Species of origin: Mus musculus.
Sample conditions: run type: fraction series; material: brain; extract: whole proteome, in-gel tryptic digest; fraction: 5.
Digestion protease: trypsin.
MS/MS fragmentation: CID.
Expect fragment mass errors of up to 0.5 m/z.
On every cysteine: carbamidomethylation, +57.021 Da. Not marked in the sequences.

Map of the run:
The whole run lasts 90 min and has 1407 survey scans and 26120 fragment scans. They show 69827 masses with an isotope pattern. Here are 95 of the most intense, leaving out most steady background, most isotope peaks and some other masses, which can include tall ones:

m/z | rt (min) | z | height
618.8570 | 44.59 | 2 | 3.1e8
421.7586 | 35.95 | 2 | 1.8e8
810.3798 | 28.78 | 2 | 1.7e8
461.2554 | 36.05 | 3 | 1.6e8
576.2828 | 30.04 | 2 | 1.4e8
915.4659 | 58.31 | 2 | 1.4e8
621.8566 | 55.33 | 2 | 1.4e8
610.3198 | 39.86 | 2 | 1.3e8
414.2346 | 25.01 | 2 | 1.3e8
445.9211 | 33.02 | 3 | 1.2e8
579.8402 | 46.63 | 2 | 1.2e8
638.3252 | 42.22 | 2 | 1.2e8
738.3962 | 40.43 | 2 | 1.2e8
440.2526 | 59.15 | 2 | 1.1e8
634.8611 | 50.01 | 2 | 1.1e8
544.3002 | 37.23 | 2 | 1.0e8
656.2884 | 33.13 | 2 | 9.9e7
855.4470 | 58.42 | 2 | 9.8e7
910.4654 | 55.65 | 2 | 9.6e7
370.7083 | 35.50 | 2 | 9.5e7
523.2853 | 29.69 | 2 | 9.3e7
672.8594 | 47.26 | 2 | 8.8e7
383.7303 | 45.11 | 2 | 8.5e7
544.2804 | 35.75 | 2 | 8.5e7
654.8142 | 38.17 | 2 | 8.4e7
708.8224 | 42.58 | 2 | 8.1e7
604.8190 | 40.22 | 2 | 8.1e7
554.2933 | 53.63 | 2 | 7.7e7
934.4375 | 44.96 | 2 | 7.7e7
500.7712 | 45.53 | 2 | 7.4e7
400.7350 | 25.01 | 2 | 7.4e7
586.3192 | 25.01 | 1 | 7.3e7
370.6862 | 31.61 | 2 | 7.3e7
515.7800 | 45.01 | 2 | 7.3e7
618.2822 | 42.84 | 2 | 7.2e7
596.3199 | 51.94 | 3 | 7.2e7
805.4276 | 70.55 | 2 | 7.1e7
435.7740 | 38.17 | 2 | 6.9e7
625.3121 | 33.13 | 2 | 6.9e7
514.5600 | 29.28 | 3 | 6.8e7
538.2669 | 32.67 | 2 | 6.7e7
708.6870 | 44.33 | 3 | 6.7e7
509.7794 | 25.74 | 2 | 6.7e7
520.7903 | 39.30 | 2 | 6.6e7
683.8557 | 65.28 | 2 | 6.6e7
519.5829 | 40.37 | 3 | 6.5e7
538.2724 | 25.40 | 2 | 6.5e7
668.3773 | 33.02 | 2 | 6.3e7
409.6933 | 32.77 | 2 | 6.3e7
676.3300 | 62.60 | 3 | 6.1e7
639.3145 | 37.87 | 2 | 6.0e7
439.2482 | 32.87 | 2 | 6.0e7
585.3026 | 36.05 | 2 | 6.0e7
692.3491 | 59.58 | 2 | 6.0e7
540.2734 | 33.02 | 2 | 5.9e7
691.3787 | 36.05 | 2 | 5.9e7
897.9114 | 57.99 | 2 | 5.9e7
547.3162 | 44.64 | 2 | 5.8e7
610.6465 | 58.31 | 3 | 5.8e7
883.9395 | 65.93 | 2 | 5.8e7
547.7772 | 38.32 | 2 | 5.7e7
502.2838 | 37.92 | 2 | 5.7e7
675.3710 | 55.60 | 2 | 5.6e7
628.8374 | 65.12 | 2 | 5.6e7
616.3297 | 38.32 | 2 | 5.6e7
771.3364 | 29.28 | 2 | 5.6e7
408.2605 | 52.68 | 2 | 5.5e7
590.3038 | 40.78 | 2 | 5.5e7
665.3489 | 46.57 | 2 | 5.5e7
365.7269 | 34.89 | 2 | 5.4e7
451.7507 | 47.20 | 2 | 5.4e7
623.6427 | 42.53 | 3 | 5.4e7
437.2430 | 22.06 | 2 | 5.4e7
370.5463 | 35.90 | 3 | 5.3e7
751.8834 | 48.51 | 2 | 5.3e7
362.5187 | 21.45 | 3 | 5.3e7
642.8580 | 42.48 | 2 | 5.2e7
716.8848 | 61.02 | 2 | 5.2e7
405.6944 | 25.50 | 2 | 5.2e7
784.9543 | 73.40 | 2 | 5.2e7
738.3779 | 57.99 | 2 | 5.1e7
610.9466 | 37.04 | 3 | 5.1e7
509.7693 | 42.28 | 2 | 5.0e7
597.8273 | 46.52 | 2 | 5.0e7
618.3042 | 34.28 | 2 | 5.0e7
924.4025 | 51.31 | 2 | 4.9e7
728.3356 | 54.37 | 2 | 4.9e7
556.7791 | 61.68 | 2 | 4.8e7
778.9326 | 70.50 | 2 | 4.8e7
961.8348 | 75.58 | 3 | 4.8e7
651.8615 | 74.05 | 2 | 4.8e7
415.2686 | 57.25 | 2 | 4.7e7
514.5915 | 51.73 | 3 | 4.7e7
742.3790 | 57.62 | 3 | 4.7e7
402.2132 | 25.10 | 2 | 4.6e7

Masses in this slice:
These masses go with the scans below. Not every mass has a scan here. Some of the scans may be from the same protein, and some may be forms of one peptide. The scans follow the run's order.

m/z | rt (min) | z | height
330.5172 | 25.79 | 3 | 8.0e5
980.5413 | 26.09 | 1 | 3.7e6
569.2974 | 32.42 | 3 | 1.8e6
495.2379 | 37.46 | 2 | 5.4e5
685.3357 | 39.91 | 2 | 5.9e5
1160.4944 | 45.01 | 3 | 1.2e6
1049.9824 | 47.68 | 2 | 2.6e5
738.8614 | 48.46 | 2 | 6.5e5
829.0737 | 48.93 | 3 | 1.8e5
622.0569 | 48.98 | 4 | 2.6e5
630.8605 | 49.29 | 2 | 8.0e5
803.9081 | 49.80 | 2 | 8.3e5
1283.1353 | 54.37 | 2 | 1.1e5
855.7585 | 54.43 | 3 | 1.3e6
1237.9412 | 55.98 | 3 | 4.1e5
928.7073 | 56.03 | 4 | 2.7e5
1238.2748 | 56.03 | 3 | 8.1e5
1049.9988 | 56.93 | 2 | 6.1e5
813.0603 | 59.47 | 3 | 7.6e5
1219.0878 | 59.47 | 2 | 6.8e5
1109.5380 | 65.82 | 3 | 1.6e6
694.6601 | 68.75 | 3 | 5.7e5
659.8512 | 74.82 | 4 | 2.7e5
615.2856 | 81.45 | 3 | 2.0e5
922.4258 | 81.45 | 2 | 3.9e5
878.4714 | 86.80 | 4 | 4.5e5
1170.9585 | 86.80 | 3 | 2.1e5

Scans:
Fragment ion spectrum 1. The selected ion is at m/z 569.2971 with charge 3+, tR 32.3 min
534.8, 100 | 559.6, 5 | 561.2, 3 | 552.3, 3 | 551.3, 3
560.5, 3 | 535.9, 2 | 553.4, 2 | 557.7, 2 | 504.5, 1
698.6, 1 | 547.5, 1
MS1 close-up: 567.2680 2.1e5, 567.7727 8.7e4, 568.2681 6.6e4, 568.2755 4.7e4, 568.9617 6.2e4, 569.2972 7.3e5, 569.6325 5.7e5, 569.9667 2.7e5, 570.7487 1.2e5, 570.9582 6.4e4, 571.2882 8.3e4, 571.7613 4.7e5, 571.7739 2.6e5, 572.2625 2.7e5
Peak labels: none
Candidate peptides: unidentified

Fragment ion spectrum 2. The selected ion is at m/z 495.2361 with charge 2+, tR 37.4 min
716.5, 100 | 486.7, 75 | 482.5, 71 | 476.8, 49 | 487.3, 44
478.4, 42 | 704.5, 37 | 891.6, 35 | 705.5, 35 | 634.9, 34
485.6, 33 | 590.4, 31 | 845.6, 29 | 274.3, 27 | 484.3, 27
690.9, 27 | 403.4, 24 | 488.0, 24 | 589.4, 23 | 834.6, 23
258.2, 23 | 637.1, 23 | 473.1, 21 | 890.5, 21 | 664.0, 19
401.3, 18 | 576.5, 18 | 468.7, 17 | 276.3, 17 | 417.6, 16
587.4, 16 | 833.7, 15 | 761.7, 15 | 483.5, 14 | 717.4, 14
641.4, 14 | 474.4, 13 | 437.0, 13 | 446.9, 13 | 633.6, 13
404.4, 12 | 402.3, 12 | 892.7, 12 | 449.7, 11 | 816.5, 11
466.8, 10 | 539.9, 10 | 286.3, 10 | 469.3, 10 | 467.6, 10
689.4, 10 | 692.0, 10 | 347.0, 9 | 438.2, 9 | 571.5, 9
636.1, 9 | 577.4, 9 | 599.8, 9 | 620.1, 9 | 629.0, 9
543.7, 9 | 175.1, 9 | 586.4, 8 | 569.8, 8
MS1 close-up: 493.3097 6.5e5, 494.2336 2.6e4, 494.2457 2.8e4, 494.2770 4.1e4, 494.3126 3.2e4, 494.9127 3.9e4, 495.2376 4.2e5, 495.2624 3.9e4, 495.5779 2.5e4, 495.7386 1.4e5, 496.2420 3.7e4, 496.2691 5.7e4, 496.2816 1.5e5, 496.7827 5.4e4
Peak labels: 175.1 -> y1 +R, 274.3 -> y2 +V, 403.4 -> y3 +E, 589.4 -> y4 +W, 704.5 -> y5 +D, 890.5 -> y7 +GE, 286.3 -> b3 +VGE, 401.3 -> b4 +D, 587.4 -> b5 +W, 716.5 -> b6 +E, 571.5 -> y4-H2O, 258.2 -> a3, 486.7 -> p-H2O(2+), 717.4 -> b6 M+1
Candidate peptides:
- VGEDWEVR (confidence 0.99)
From: MFLJ00088 protein (Ganc, Q5DU67)

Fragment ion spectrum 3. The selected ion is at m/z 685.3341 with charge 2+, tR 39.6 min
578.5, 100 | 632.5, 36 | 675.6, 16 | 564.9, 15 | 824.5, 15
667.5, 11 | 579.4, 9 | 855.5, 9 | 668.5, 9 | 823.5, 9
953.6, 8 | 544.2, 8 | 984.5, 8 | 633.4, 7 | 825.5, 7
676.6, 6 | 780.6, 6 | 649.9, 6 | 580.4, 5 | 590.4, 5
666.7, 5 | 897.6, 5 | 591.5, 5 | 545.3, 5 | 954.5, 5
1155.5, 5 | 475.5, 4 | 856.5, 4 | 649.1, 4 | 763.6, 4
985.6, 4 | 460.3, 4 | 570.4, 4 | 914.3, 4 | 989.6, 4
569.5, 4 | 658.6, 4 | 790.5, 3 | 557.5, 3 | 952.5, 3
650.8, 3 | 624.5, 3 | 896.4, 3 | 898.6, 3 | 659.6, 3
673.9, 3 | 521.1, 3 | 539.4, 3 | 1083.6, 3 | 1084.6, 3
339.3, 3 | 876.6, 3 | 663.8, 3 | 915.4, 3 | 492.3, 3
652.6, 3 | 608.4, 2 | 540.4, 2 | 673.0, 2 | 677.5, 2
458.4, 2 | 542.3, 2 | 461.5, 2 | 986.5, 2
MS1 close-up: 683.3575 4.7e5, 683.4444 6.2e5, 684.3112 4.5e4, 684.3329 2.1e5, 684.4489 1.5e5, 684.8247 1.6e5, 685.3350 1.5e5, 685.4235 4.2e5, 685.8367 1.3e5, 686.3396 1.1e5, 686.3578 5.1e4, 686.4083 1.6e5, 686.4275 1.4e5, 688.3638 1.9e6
Peak labels: 780.6 -> y7, 578.5 -> y10(2+) +PDY, 590.4 -> b5, 790.5 -> b7 +TV, 953.6 -> b8 +Y, 763.6 -> y7-NH3, 954.5 -> b8 M+1
Candidate peptides:
- VDPDYTVYAQAK (confidence 0.90)
From: MFLJ00088 protein (Ganc, Q5DU67)

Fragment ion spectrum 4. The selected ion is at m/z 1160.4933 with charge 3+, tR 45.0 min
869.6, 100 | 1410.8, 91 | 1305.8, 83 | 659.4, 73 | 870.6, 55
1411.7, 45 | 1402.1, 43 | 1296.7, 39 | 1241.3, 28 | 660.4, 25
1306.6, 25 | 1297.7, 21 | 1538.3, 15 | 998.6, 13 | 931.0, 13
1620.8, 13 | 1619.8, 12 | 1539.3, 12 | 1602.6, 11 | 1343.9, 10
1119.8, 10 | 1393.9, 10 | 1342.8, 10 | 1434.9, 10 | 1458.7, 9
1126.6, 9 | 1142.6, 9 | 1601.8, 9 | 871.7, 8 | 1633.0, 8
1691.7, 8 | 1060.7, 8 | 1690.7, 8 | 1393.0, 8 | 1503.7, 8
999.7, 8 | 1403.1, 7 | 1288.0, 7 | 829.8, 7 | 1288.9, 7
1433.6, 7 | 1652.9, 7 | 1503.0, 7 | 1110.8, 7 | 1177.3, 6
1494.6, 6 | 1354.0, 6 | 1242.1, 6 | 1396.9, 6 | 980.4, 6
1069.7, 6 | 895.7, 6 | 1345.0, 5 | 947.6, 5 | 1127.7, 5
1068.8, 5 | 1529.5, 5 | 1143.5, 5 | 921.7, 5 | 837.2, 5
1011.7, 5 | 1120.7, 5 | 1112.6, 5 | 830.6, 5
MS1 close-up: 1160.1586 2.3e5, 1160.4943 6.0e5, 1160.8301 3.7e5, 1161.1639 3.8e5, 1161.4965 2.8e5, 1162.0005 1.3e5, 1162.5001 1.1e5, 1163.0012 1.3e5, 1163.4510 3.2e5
Peak labels: 659.4 -> y7, 869.6 -> y9 +PL, 998.6 -> y10 +E, 1343.9 -> y13 +TDQ[Deamidated], 1458.7 -> y14 +D, 895.7 -> y17(2+) +SDE, 931.0 -> y18(2+) +A, 1410.8 -> y26(2+), 1633.0 -> y30(2+), 1433.6 -> b12, 1619.8 -> b14 +SV, 1690.7 -> b15 +A, 1011.7 -> b18(2+) +SDE, 1119.8 -> b20(2+) +DT, 1177.3 -> b21(2+) +D, 1305.8 -> b23(2+) +Q[Deamidated]E, 1601.8 -> b14-H2O, 1602.6 -> b30(2+) or b14-NH3, 870.6 -> y9 M+1, 999.7 -> y10 M+1, 1345.0 -> y13 M+1, 1620.8 -> b14 M+1, 1691.7 -> b15 M+1
Candidate peptides:
- SQSELDDQHDYDSVASDEDTDQ[Deamidated]EPLPSAGATR (confidence 0.55)
- SQSELDDQHDYDSVASDEDTDQEPLPSAGATR via the M+1 peak (confidence 0.25)
- something unlisted (confidence 0.20)
From: ARF GTPase-activating protein GIT1 (Git1, Q68FF6), if the peptide is right

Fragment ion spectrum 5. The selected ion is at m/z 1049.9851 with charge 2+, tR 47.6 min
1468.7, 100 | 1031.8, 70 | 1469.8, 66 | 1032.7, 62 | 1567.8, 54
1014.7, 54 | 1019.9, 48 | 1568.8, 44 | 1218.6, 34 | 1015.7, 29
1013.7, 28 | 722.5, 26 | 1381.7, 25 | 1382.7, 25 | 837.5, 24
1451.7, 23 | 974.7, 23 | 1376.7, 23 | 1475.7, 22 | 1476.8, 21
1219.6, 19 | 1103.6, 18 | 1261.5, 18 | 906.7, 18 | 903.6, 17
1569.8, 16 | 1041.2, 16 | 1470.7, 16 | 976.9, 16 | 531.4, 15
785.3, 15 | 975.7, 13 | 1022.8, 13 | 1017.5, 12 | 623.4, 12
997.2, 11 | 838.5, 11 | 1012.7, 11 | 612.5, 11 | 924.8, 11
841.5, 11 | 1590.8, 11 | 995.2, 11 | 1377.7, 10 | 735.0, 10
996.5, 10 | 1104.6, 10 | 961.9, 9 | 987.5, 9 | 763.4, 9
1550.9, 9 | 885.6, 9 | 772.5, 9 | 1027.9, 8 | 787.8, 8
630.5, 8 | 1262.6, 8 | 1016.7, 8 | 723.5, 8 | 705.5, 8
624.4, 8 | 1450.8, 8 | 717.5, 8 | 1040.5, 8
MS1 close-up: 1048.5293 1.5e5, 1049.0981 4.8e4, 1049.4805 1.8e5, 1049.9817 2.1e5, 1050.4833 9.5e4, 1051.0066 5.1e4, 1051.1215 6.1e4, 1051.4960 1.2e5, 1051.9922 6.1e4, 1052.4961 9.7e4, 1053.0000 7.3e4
Peak labels: 623.4 -> y5, 722.5 -> y6 +V, 837.5 -> y7 +D, 974.7 -> y8 +H, 1103.6 -> y9 +E, 1218.6 -> y10 +D, 1381.7 -> y11 +Y, 1468.7 -> y12 +S, 735.0 -> y12(2+), 1567.8 -> y13 +V, 906.7 -> y15(2+) +MI, 531.4 -> b5, 630.5 -> b6 +V, 717.5 -> b7 +S, 1261.5 -> b11, 1376.7 -> b12 +D, 1475.7 -> b13 +V, 705.5 -> y6-NH3, 1450.8 -> y12-H2O, 612.5 -> b6-H2O, 1040.5 -> p-H2O(2+), 723.5 -> y6 M+1, 838.5 -> y7 M+1, 975.7 -> y8 M+1, 1104.6 -> y9 M+1, 1219.6 -> y10 M+1, 1262.6 -> b11 M+1, 1377.7 -> b12 M+1, 1382.7 -> y11 M+1, 1469.8 -> y12 M+1, 1476.8 -> b13 M+1, 1568.8 -> y13 M+1
Candidate peptides:
- ASQMIVSYDEHDVNNTFK via the M+1 peak (confidence 0.85)
- ASQMIVSYDEHDVN[Deamidated]NTFK (confidence 0.10)
The 1 Da shift has two readings: isotope or deamidation.
From: Rap1 GTPase-activating protein 2 (Rap1gap2, Q5SVL6)

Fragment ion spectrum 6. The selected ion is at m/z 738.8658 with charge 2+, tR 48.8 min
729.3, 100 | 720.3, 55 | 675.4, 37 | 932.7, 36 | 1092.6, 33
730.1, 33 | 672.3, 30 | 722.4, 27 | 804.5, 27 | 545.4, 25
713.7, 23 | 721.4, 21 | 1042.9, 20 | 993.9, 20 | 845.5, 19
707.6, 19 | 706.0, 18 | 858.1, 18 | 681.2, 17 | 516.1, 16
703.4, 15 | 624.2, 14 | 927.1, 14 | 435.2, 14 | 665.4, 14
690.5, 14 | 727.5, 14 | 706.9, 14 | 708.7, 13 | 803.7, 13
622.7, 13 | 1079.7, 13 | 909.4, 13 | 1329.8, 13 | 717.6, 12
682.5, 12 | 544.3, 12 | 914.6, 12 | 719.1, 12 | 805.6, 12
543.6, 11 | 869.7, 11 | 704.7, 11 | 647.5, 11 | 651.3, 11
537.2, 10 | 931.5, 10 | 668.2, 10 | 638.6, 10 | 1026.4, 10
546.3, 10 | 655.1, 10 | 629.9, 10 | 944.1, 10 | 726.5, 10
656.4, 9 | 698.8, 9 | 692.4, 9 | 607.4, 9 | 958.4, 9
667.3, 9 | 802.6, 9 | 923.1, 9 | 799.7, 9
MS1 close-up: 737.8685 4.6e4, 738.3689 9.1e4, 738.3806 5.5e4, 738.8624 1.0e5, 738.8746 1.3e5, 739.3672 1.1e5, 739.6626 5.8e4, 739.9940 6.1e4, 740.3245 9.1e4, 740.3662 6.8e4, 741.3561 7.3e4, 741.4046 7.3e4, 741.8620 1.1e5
Peak labels: none
Candidate peptides: not identified

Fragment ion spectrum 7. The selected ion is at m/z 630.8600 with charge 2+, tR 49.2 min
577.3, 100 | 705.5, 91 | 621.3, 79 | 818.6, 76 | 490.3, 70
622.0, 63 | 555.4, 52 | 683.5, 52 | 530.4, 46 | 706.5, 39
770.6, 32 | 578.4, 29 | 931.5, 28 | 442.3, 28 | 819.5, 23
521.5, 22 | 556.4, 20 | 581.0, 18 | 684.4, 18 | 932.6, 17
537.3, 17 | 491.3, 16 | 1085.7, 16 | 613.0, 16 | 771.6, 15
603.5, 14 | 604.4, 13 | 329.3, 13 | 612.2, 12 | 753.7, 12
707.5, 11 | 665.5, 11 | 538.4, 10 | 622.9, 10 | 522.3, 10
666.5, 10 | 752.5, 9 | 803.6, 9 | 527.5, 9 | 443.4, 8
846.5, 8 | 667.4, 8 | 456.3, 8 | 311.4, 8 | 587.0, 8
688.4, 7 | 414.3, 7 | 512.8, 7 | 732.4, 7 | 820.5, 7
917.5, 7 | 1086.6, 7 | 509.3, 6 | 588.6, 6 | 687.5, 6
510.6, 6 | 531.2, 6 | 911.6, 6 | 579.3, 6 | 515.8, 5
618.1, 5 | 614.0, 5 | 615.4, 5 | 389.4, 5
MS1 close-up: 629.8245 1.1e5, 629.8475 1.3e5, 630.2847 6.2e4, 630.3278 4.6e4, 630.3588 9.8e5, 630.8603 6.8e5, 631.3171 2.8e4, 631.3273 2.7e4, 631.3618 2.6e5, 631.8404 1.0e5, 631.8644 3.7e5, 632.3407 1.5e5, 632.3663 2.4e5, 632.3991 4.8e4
Peak labels: 577.3 -> y4, 705.5 -> y5 +Q, 819.5 -> y6 +N, 932.6 -> y7 +L, 329.3 -> b4, 442.3 -> b5 +L, 687.5 -> y5-H2O, 688.4 -> y5-NH3, 311.4 -> b4-H2O, 414.3 -> a5, 911.6 -> a9, 443.4 -> b5 M+1, 578.4 -> y4 M+1, 706.5 -> y5 M+1, 820.5 -> y6 M+1
Candidate peptides:
- SIGALNQVRFR (confidence 0.90)
From: Intermediate conductance calcium-activated potassium channel protein 4 (Kcnn4, O89109)

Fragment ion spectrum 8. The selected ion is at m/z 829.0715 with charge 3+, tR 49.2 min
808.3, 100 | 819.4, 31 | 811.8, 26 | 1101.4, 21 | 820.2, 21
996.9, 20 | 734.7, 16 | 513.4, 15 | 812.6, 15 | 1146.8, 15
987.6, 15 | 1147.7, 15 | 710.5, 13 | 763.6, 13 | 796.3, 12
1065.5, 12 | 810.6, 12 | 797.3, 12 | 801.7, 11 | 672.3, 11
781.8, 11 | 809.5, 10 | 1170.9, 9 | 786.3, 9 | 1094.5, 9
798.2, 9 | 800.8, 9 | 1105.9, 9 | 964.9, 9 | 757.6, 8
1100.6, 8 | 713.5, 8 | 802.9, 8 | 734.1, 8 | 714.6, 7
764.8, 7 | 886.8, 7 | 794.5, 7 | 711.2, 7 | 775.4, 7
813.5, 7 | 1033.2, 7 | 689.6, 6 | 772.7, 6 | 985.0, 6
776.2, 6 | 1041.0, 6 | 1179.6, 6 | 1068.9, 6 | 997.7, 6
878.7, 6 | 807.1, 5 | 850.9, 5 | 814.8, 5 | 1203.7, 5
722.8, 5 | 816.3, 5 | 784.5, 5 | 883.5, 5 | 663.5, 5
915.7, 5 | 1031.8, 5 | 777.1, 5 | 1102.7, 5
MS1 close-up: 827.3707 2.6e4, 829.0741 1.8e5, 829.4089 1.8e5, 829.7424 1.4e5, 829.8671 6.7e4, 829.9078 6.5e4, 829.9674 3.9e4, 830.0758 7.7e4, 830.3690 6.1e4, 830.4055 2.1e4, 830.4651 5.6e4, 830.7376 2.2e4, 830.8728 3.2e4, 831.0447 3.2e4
Peak labels: 996.9 -> y16(2+), 1065.5 -> y17(2+) +H, 710.5 -> y17(3+), 1100.6 -> y18(2+) +A, 796.3 -> y19(3+) +W, 763.6 -> b12(2+), 1041.0 -> b17(2+), 1105.9 -> b18(2+) +E, 786.3 -> b6 or y13(2+)
Candidate peptides:
- VWAHYEERPVEEVM[Oxidation]PVLEEK (confidence 0.98)
From: Staphylococcal nuclease domain-containing protein 1 (Snd1, Q78PY7)

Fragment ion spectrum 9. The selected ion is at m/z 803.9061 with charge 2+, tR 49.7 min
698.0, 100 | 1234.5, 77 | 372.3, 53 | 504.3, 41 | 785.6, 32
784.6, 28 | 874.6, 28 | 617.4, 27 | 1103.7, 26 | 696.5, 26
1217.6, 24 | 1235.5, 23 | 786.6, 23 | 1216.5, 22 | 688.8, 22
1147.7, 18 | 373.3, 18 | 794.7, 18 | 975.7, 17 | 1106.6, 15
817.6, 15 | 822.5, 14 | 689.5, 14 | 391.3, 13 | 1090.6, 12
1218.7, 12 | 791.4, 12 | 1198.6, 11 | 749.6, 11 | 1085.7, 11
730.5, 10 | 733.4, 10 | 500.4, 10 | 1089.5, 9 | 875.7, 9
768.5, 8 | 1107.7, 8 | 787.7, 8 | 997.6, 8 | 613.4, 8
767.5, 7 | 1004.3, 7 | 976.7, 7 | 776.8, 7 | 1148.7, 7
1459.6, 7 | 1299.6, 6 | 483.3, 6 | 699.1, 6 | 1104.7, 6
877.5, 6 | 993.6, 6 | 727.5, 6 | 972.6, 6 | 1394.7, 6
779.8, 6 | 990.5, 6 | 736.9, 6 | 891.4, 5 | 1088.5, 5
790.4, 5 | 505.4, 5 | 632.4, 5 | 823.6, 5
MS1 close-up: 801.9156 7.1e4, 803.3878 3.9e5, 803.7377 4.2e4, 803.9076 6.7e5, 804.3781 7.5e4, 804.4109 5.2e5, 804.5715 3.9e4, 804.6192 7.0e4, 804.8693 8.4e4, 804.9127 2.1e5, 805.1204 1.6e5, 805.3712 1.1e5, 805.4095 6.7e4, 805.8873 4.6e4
Peak labels: 391.3 -> y3 +TDR, 504.3 -> y4 +L, 617.4 -> y5 +I, 730.5 -> y6 +L, 817.6 -> y7 +S, 874.6 -> y8 +G, 975.7 -> y9 +T, 1090.6 -> y10 +D, 1147.7 -> y11 +G, 1234.5 -> y12 +S, 1394.7 -> y13 +C, 698.0 -> y13(2+), 632.4 -> b6, 733.4 -> b7 +T, 790.4 -> b8 +G, 877.5 -> b9 +S, 990.5 -> b10 +L, 1103.7 -> b11 +I, 972.6 -> b10-H2O, 1085.7 -> b11-H2O, 1198.6 -> b12-H2O, 1299.6 -> b13-H2O, 505.4 -> y4 M+1, 875.7 -> y8 M+1, 976.7 -> y9 M+1, 1104.7 -> b11 M+1, 1148.7 -> y11 M+1, 1235.5 -> y12 M+1
Candidate peptides:
- LVCSGDTGSLILTDR (confidence 0.99)
From: MFLJ00088 protein (Ganc, Q5DU67)

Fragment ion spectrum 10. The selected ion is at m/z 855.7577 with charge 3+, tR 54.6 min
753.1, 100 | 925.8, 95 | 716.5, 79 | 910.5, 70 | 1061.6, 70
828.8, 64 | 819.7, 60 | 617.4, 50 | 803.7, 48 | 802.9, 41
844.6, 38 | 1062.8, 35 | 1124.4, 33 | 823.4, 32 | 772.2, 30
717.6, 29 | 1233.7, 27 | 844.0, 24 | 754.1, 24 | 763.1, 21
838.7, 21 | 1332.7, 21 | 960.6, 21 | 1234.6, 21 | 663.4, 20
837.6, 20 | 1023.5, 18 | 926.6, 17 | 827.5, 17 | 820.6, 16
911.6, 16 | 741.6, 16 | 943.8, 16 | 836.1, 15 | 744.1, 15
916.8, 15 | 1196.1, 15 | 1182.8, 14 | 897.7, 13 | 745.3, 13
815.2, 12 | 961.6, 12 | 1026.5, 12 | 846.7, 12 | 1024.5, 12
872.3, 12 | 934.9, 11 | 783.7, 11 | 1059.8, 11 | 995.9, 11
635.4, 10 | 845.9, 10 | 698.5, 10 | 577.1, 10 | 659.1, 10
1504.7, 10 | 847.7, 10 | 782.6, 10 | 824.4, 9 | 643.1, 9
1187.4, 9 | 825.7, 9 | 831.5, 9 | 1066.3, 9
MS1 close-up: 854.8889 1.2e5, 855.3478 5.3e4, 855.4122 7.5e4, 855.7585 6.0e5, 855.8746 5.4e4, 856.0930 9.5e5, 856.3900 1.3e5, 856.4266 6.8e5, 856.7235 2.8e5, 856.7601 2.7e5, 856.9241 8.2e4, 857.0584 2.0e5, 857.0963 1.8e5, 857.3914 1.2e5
Peak labels: 663.4 -> y6, 823.4 -> y7 +C, 910.5 -> y8 +S, 1023.5 -> y9 +L, 1233.7 -> y11 +PL, 1504.7 -> y14 +PSS, 753.1 -> y14(2+), 803.7 -> y15(2+) +T, 925.8 -> y17(2+) +PF, 617.4 -> b7, 716.5 -> b8 +V, 960.6 -> b10 +PF, 1061.6 -> b11 +T, 1332.7 -> b14 +PSS, 772.2 -> b16(2+) +PL, 828.8 -> b17(2+) +L, 872.3 -> b18(2+) +S, 995.9 -> b20(2+) +CS, 1059.8 -> b21(2+) +Q, 1124.4 -> b22(2+) +E, 1196.1 -> b24(2+) +GS, 698.5 -> b8-H2O, 763.1 -> b16-H2O(2+), 819.7 -> b17-H2O(2+), 1187.4 -> b24-H2O(2+), 717.6 -> b8 M+1, 824.4 -> y7 M+1, 911.6 -> y8 M+1, 961.6 -> b10 M+1, 1024.5 -> y9 M+1, 1062.8 -> b11 M+1, 1234.6 -> y11 M+1
Candidate peptides:
- KGVSASSVPFTPSSPLLSCSQEGSR (confidence 0.99)
From: ARF GTPase-activating protein GIT1 (Git1, Q68FF6)

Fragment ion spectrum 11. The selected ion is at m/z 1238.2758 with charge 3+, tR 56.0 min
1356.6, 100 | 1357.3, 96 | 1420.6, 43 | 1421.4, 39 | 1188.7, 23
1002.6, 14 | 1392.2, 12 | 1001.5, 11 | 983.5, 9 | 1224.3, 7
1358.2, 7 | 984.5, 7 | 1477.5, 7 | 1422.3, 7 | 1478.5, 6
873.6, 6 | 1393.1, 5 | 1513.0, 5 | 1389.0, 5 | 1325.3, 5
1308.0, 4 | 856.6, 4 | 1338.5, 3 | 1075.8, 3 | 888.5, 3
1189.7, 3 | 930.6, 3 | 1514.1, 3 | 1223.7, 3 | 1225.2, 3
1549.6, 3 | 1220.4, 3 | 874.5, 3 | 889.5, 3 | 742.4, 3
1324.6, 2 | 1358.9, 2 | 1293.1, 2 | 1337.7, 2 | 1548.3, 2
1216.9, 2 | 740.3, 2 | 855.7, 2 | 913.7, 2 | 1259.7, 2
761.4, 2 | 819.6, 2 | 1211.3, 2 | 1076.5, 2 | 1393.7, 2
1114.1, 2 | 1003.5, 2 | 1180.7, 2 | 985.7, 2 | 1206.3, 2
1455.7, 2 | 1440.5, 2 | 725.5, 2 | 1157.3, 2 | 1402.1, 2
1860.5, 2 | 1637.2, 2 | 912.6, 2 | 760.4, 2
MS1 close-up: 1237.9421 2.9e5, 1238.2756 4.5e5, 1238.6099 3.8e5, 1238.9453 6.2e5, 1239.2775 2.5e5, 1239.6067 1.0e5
Peak labels: none
Candidate peptides: no reliable match

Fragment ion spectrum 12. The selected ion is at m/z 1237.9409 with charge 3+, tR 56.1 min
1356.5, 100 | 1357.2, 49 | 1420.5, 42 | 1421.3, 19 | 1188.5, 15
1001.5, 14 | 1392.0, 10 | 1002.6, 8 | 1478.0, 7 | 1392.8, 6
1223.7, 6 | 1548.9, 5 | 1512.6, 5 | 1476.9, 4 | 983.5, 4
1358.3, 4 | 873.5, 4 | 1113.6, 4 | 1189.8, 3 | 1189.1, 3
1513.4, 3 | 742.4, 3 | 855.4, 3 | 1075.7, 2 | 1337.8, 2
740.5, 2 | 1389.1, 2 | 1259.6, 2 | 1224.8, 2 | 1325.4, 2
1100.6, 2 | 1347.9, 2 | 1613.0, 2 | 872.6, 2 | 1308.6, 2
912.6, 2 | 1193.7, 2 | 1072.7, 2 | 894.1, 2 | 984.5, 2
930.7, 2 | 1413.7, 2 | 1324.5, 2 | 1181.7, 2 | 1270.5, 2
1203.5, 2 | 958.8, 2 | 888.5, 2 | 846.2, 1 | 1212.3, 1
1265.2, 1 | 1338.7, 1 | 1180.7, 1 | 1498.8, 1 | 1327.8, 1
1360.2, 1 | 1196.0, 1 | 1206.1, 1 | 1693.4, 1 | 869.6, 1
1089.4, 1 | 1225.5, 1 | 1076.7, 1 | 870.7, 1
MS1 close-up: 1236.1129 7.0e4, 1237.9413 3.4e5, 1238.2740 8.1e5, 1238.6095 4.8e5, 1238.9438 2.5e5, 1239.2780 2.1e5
Peak labels: 740.5 -> y8, 1188.5 -> y23(2+), 1223.7 -> y24(2+) +A, 1356.5 -> y27(2+) +PPA, 1392.0 -> y28(2+) +A, 1420.5 -> y29(2+) +G, 1476.9 -> y30(2+) +I, 1512.6 -> y31(2+) +A, 873.5 -> b8, 1001.5 -> b10 +GA, 1337.8 -> b14, 742.4 -> b7-H2O, 855.4 -> b8-H2O, 983.5 -> b10-H2O, 1478.0 -> b29-H2O(2+), 984.5 -> b10-H2O M+1, 1002.6 -> b10 M+1, 1338.7 -> b14 M+1
Candidate peptides:
- EEETEAAIGAPPAAPEGPETKPVLM[Oxidation]PLTEGPGAEGPR (confidence 0.90)
From: Transcription intermediary factor 1-beta (Trim28, Q62318)

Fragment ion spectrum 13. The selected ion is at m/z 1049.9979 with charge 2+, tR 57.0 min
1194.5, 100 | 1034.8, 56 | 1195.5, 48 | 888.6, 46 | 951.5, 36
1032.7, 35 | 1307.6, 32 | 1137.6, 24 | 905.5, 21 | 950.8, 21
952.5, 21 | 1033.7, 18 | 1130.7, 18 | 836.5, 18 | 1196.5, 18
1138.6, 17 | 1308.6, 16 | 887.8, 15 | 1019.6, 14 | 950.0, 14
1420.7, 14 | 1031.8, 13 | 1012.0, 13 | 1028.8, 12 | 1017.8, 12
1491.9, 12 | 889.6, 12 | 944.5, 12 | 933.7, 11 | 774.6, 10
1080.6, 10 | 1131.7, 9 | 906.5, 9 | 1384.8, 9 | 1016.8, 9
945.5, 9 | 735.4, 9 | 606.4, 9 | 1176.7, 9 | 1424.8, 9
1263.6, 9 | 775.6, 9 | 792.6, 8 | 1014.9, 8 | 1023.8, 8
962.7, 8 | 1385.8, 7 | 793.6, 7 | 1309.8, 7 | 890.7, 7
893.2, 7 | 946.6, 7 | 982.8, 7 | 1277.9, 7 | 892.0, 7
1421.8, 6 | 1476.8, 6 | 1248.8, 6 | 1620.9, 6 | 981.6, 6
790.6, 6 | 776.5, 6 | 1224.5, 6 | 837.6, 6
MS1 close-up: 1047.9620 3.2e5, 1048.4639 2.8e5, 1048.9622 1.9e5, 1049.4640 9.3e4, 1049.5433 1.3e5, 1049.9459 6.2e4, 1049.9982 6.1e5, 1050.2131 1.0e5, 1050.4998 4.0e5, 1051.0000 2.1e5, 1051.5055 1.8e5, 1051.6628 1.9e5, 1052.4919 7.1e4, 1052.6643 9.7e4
Peak labels: 606.4 -> y5, 735.4 -> y6 +E, 836.5 -> y7 +T, 951.5 -> y8 +D, 1137.6 -> y10 +SV, 1194.5 -> y11 +G, 1307.6 -> y12 +L, 1420.7 -> y13 +L, 1491.9 -> y14 +A, 892.0 -> y16(2+) +YQ, 905.5 -> b8, 962.7 -> b9 +G, 1263.6 -> b12 +SVD, 888.6 -> b8-NH3, 944.5 -> b9-H2O, 1130.7 -> b11-H2O, 1476.8 -> b14-NH3, 837.6 -> y7 M+1, 889.6 -> b8-NH3 M+1, 906.5 -> b8 M+1, 952.5 -> y8 M+1, 1131.7 -> b11-H2O M+1, 1138.6 -> y10 M+1, 1195.5 -> y11 M+1, 1308.6 -> y12 M+1, 1421.8 -> y13 M+1
Candidate peptides:
- NTTYQALLGSVDTEQDSTR (confidence 0.99)
From: MFLJ00088 protein (Ganc, Q5DU67)

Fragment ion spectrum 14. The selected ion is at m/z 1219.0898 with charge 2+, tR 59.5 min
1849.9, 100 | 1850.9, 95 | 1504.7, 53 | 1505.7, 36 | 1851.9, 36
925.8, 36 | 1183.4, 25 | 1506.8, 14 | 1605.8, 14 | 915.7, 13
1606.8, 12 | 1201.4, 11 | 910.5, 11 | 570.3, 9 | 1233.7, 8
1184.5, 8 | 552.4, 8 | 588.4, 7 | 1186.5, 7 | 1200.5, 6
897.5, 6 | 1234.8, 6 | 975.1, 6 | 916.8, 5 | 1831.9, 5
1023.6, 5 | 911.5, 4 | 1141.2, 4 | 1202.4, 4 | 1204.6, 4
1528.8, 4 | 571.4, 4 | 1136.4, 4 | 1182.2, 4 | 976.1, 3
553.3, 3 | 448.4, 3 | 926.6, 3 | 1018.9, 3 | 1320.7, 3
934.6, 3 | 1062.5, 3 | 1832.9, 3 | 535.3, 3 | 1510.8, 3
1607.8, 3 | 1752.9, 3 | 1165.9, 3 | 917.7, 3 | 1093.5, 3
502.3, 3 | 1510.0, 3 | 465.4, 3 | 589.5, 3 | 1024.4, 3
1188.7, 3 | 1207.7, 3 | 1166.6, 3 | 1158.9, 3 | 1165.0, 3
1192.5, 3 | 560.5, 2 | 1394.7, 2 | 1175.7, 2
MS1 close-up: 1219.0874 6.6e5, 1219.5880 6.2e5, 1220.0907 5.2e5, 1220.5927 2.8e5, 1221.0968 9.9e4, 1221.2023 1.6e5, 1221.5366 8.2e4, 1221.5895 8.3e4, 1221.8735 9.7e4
Against scan 10, the neutral mass is about 128.09 Da lighter. Shared peaks include scan 10's y8, y9, y11, y14 and y17(2+). Shifted by that mass: that scan's b8 to 588.4 (b7 here), b14 to 1204.6 (b13 here).
Peak labels: 448.4 -> y4, 910.5 -> y8, 1023.6 -> y9 +L, 1233.7 -> y11 +PL, 1320.7 -> y12 +S, 1504.7 -> y14 +PS, 1605.8 -> y15 +T, 1752.9 -> y16 +F, 1849.9 -> y17 +P, 925.8 -> y17(2+), 975.1 -> y18(2+) +V, 1141.2 -> y22(2+), 588.4 -> b7, 1204.6 -> b13, 1831.9 -> y17-H2O, 570.3 -> b7-H2O, 915.7 -> b10-H2O, 1510.0 -> b16-H2O, 571.4 -> b7-H2O M+1, 589.5 -> b7 M+1, 911.5 -> y8 M+1, 916.8 -> b10-H2O M+1, 1024.4 -> y9 M+1, 1234.8 -> y11 M+1, 1505.7 -> y14 M+1, 1606.8 -> y15 M+1, 1850.9 -> y17 M+1
Candidate peptides:
- GVSASSVPFTPSSPLLSCSQEGSR (confidence 0.99)
From: ARF GTPase-activating protein GIT1 (Git1, Q68FF6)

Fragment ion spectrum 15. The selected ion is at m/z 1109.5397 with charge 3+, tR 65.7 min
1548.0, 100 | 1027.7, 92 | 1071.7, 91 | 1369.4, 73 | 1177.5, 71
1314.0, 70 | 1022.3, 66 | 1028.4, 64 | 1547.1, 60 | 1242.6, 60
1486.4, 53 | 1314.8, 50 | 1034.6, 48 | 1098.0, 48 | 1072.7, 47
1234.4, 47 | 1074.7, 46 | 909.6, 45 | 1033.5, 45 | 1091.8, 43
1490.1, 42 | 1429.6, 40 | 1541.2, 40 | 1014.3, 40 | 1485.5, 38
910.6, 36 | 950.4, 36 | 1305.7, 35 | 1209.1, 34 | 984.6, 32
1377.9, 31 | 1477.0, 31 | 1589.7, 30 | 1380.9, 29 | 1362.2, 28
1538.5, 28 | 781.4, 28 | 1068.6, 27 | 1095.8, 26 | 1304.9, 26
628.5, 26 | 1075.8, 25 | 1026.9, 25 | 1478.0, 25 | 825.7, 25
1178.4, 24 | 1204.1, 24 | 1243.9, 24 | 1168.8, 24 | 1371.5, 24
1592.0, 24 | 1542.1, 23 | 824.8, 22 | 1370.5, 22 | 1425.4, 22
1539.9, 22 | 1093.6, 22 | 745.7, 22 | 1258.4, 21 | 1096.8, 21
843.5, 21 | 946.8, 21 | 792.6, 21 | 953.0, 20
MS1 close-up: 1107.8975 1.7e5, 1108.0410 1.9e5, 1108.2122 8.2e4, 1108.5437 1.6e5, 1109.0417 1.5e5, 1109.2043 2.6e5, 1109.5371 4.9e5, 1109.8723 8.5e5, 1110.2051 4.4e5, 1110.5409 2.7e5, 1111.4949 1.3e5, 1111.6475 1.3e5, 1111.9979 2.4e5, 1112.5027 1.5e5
Peak labels: 1243.9 -> y11, 781.4 -> y14(2+) +ASC, 824.8 -> y15(2+) +S, 950.4 -> y17(2+) +HL, 1014.3 -> y18(2+) +E, 1177.5 -> y21(2+) +LNV, 1234.4 -> y22(2+) +L, 1314.0 -> y23(2+) +C, 953.0 -> y25(3+) +TQ, 1485.5 -> y26(2+) +N, 1209.1 -> b21(2+), 1380.9 -> b24(2+) +TLQ[Deamidated], 1490.1 -> b26(2+) +FA, 1547.1 -> b27(2+) +D, 1068.6 -> b9-H2O, 1538.5 -> b27-H2O(2+), 1033.5 -> y27(3+) or b18-H2O(2+)
Candidate peptides:
- DIQNTQCLLNVEHLSASCPHVTLQ[Deamidated]FADSK (confidence 0.70)
- DIQNTQCLLN[Deamidated]VEHLSASCPHVTLQFADSK (confidence 0.10)
- DIQNTQCLLNVEHLSASCPHVTLQFADSK via the M+1 peak (confidence 0.05)
From: Staphylococcal nuclease domain-containing protein 1 (Snd1, Q78PY7)

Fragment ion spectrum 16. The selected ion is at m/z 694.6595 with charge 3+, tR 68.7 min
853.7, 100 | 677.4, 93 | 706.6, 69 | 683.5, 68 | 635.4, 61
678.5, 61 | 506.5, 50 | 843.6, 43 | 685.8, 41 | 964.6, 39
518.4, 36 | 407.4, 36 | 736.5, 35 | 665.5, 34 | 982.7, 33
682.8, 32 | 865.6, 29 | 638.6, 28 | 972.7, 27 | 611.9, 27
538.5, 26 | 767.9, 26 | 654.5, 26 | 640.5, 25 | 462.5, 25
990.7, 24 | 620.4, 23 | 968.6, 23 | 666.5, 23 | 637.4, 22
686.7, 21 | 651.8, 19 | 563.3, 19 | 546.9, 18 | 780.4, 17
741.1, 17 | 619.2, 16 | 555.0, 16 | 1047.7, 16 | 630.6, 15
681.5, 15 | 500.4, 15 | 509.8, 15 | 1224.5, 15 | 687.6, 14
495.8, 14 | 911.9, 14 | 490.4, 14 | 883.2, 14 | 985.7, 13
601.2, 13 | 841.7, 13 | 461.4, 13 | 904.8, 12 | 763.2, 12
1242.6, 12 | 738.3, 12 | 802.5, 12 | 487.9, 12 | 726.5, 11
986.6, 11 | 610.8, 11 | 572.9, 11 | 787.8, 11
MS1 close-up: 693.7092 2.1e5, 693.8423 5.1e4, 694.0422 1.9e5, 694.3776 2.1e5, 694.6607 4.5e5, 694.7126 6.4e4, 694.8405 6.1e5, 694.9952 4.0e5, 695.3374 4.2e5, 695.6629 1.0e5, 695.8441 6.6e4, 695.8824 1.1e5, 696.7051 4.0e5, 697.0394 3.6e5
Peak labels: 462.5 -> y4, 461.4 -> y8(2+), 518.4 -> y9(2+) +N, 546.9 -> y10(2+) +G, 620.4 -> y11(2+) +F, 843.6 -> b7, 990.7 -> b8 +F, 1047.7 -> b9 +G, 638.6 -> b11(2+) +NN, 972.7 -> b8-H2O, 968.6 -> b17(2+) or y17-H2O(2+)
Candidate peptides:
- QTLEEELFGNNEESPAFK (confidence 0.90)
From: Rap1 GTPase-activating protein 2 (Rap1gap2, Q5SVL6)

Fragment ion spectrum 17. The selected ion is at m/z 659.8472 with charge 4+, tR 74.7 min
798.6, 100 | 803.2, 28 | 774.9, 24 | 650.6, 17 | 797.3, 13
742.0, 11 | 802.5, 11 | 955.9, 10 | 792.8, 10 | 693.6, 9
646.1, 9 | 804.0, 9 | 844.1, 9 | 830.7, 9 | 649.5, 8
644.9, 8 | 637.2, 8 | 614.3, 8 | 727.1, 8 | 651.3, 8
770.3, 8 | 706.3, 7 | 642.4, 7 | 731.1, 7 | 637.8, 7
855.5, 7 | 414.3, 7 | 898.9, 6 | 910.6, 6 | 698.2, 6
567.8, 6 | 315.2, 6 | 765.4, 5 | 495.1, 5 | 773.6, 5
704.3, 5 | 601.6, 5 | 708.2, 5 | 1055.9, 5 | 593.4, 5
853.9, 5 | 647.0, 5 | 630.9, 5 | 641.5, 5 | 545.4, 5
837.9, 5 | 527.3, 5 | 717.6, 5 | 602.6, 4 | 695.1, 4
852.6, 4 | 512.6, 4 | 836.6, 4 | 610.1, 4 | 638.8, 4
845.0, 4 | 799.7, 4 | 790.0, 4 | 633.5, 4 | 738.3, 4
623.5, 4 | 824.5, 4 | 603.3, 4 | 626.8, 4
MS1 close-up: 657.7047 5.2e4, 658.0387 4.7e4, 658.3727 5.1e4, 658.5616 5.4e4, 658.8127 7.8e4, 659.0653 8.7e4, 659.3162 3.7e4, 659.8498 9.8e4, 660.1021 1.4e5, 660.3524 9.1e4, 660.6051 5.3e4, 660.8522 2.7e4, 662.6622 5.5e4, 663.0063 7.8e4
Peak labels: 649.5 -> y10(2+), 955.9 -> y16(2+), 742.0 -> y19(3+) +ISI, 774.9 -> y20(3+) +V, 315.2 -> b3 +NEA, 414.3 -> b4 +V, 527.3 -> b5 +I, 614.3 -> b6 +S, 798.6 -> y13(2+) or y21(3+)
Candidate peptides:
- NEAVISINSLGQLYFEHLQVPHK (confidence 0.90)
From: MFLJ00088 protein (Ganc, Q5DU67)

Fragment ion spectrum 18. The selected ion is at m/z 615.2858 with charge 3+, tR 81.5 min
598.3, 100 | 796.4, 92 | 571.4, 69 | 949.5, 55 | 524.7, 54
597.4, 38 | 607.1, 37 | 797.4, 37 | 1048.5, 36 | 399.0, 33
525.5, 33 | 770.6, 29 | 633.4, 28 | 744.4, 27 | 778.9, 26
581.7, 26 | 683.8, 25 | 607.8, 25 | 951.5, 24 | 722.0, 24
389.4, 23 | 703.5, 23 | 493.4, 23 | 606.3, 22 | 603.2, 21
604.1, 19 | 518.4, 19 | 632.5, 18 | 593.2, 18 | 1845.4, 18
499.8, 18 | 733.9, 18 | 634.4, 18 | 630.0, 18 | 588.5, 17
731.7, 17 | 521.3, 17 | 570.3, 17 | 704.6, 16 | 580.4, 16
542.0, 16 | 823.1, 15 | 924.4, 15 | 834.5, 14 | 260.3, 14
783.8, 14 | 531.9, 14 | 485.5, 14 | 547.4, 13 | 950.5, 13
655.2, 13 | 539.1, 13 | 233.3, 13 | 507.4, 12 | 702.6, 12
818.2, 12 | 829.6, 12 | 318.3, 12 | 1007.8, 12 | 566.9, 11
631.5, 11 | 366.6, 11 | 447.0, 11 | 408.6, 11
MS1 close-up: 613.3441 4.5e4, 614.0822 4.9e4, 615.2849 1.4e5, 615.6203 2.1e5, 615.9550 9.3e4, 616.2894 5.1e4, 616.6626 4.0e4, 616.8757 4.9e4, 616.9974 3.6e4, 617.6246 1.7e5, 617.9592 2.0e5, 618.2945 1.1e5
Peak labels: 389.4 -> y3 +VDR, 518.4 -> y4 +E, 633.4 -> y5 +D, 796.4 -> y6 +Y, 399.0 -> y6(2+), 571.4 -> y9(2+) +MDV, 607.1 -> y10(2+) +A, 632.5 -> b5, 703.5 -> b6 +A, 834.5 -> b7 +M, 949.5 -> b8 +D, 1048.5 -> b9 +V, 524.7 -> b9(2+), 597.4 -> b10-H2O(2+), 233.3 -> a2, 797.4 -> y6 M+1, 950.5 -> b8 M+1
Candidate peptides:
- LFEELAMDVYDEVDR (confidence 0.99)
From: ARF GTPase-activating protein GIT1 (Git1, Q68FF6) (or a close relative)

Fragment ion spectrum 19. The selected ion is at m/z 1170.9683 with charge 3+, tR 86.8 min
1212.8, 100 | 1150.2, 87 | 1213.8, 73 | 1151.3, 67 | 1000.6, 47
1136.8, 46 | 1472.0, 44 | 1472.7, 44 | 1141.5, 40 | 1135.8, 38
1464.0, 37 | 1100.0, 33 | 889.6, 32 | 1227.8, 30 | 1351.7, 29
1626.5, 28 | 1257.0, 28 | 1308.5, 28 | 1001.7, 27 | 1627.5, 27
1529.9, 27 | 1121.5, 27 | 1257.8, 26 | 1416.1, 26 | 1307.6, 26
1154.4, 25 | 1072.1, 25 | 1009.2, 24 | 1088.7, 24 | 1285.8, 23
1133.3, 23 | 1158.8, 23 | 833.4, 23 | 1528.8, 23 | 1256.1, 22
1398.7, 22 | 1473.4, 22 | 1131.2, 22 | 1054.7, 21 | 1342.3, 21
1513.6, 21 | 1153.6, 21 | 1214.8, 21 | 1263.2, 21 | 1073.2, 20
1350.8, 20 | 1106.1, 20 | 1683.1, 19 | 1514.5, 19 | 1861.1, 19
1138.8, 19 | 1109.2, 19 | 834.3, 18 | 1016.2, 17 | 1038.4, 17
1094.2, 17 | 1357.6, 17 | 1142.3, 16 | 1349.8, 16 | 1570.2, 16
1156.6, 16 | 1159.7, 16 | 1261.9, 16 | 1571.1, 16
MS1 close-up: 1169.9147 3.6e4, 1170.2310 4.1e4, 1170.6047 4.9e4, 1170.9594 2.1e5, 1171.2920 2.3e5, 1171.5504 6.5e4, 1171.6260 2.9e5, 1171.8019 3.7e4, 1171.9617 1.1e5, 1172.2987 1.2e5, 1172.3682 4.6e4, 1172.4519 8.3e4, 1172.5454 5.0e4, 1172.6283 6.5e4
Peak labels: 1000.6 -> y9, 1212.8 -> y11 +PN[Deamidated], 1349.8 -> y12 +H, 1158.8 -> y21(2+), 1307.6 -> y23(2+) +CH, 1350.8 -> y24(2+) +S, 1472.0 -> y26(2+) +LE, 1528.8 -> y27(2+) +I, 1100.0 -> y29(3+) +QI, 889.6 -> b15(2+), 1150.2 -> b20(2+), 1256.1 -> b22(2+) +PN[Deamidated], 1398.7 -> b25(2+) +GNI, 1513.6 -> b27(2+) +TE, 1570.2 -> b28(2+) +L, 1626.5 -> b29(2+) +L, 1683.1 -> b30(2+) +L, 1016.2 -> b18-H2O(2+), 1001.7 -> y9 M+1, 1213.8 -> y11 M+1
Candidate peptides:
- DVQIILESCHNQNLLGTILHPN[Deamidated]GNITELLLK (confidence 0.95)
From: Staphylococcal nuclease domain-containing protein 1 (Snd1, Q78PY7)

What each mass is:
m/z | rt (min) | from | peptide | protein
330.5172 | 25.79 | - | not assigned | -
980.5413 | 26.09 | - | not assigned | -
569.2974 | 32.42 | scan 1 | not assigned | -
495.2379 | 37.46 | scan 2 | VGEDWEVR | Ganc
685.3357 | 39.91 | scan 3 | VDPDYTVYAQAK | Ganc
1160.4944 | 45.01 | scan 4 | SQSELDDQHDYDSVASDEDTDQ[Deamidated]EPLPSAGATR (uncertain) | Git1, if the peptide is right
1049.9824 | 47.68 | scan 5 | ASQMIVSYDEHDVNNTFK via the M+1 peak | Rap1gap2
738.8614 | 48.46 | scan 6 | not assigned | -
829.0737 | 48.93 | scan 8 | VWAHYEERPVEEVM[Oxidation]PVLEEK | Snd1
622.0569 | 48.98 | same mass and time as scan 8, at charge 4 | VWAHYEERPVEEVM[Oxidation]PVLEEK | Snd1
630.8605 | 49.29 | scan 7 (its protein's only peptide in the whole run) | SIGALNQVRFR | Kcnn4 (rests on one peptide)
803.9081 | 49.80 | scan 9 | LVCSGDTGSLILTDR | Ganc
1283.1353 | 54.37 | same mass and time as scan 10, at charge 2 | KGVSASSVPFTPSSPLLSCSQEGSR | Git1
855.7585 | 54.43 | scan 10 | KGVSASSVPFTPSSPLLSCSQEGSR | Git1
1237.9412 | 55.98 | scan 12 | EEETEAAIGAPPAAPEGPETKPVLM[Oxidation]PLTEGPGAEGPR | Trim28
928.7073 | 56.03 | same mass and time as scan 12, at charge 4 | EEETEAAIGAPPAAPEGPETKPVLM[Oxidation]PLTEGPGAEGPR | Trim28
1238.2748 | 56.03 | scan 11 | not assigned | -
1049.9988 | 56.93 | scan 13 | NTTYQALLGSVDTEQDSTR | Ganc
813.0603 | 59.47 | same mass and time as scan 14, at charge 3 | GVSASSVPFTPSSPLLSCSQEGSR | Git1
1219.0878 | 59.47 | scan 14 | GVSASSVPFTPSSPLLSCSQEGSR | Git1
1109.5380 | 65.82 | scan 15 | DIQNTQCLLNVEHLSASCPHVTLQ[Deamidated]FADSK (modification uncertain) | Snd1
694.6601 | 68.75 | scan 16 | QTLEEELFGNNEESPAFK | Rap1gap2
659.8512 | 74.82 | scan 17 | NEAVISINSLGQLYFEHLQVPHK | Ganc
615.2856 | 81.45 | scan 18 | LFEELAMDVYDEVDR | Git1 (or a close relative)
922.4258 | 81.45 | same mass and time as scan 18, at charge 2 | LFEELAMDVYDEVDR | Git1 (or a close relative)
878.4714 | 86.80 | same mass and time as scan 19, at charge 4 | DVQIILESCHNQNLLGTILHPN[Deamidated]GNITELLLK | Snd1
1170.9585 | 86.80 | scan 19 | DVQIILESCHNQNLLGTILHPN[Deamidated]GNITELLLK | Snd1

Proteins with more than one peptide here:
- Scans 2, 3, 9, 13 and 17: 5 peptides of MFLJ00088 protein (Ganc, Q5DU67). These scans cover residues 31-49, 102-116, 137-159, 432-443 and 895-902 of its 904 residues.
- Scans 5 and 16: 2 peptides of Rap1 GTPase-activating protein 2 (Rap1gap2, Q5SVL6). These scans cover residues 225-242 and 252-269 of its 712 residues.
- Scans 8, 15 and 19: 3 peptides of Staphylococcal nuclease domain-containing protein 1 (Snd1, Q78PY7). These scans cover residues 260-290, 657-676 and 820-848 of its 910 residues.
- Scans 10, 14 and 18: 3 peptides of ARF GTPase-activating protein GIT1 (Git1, Q68FF6). These scans cover residues 284-298 and 567-591 of its 770 residues. 1 of the peptides could also come from a close relative. Scan 4 may belong here too.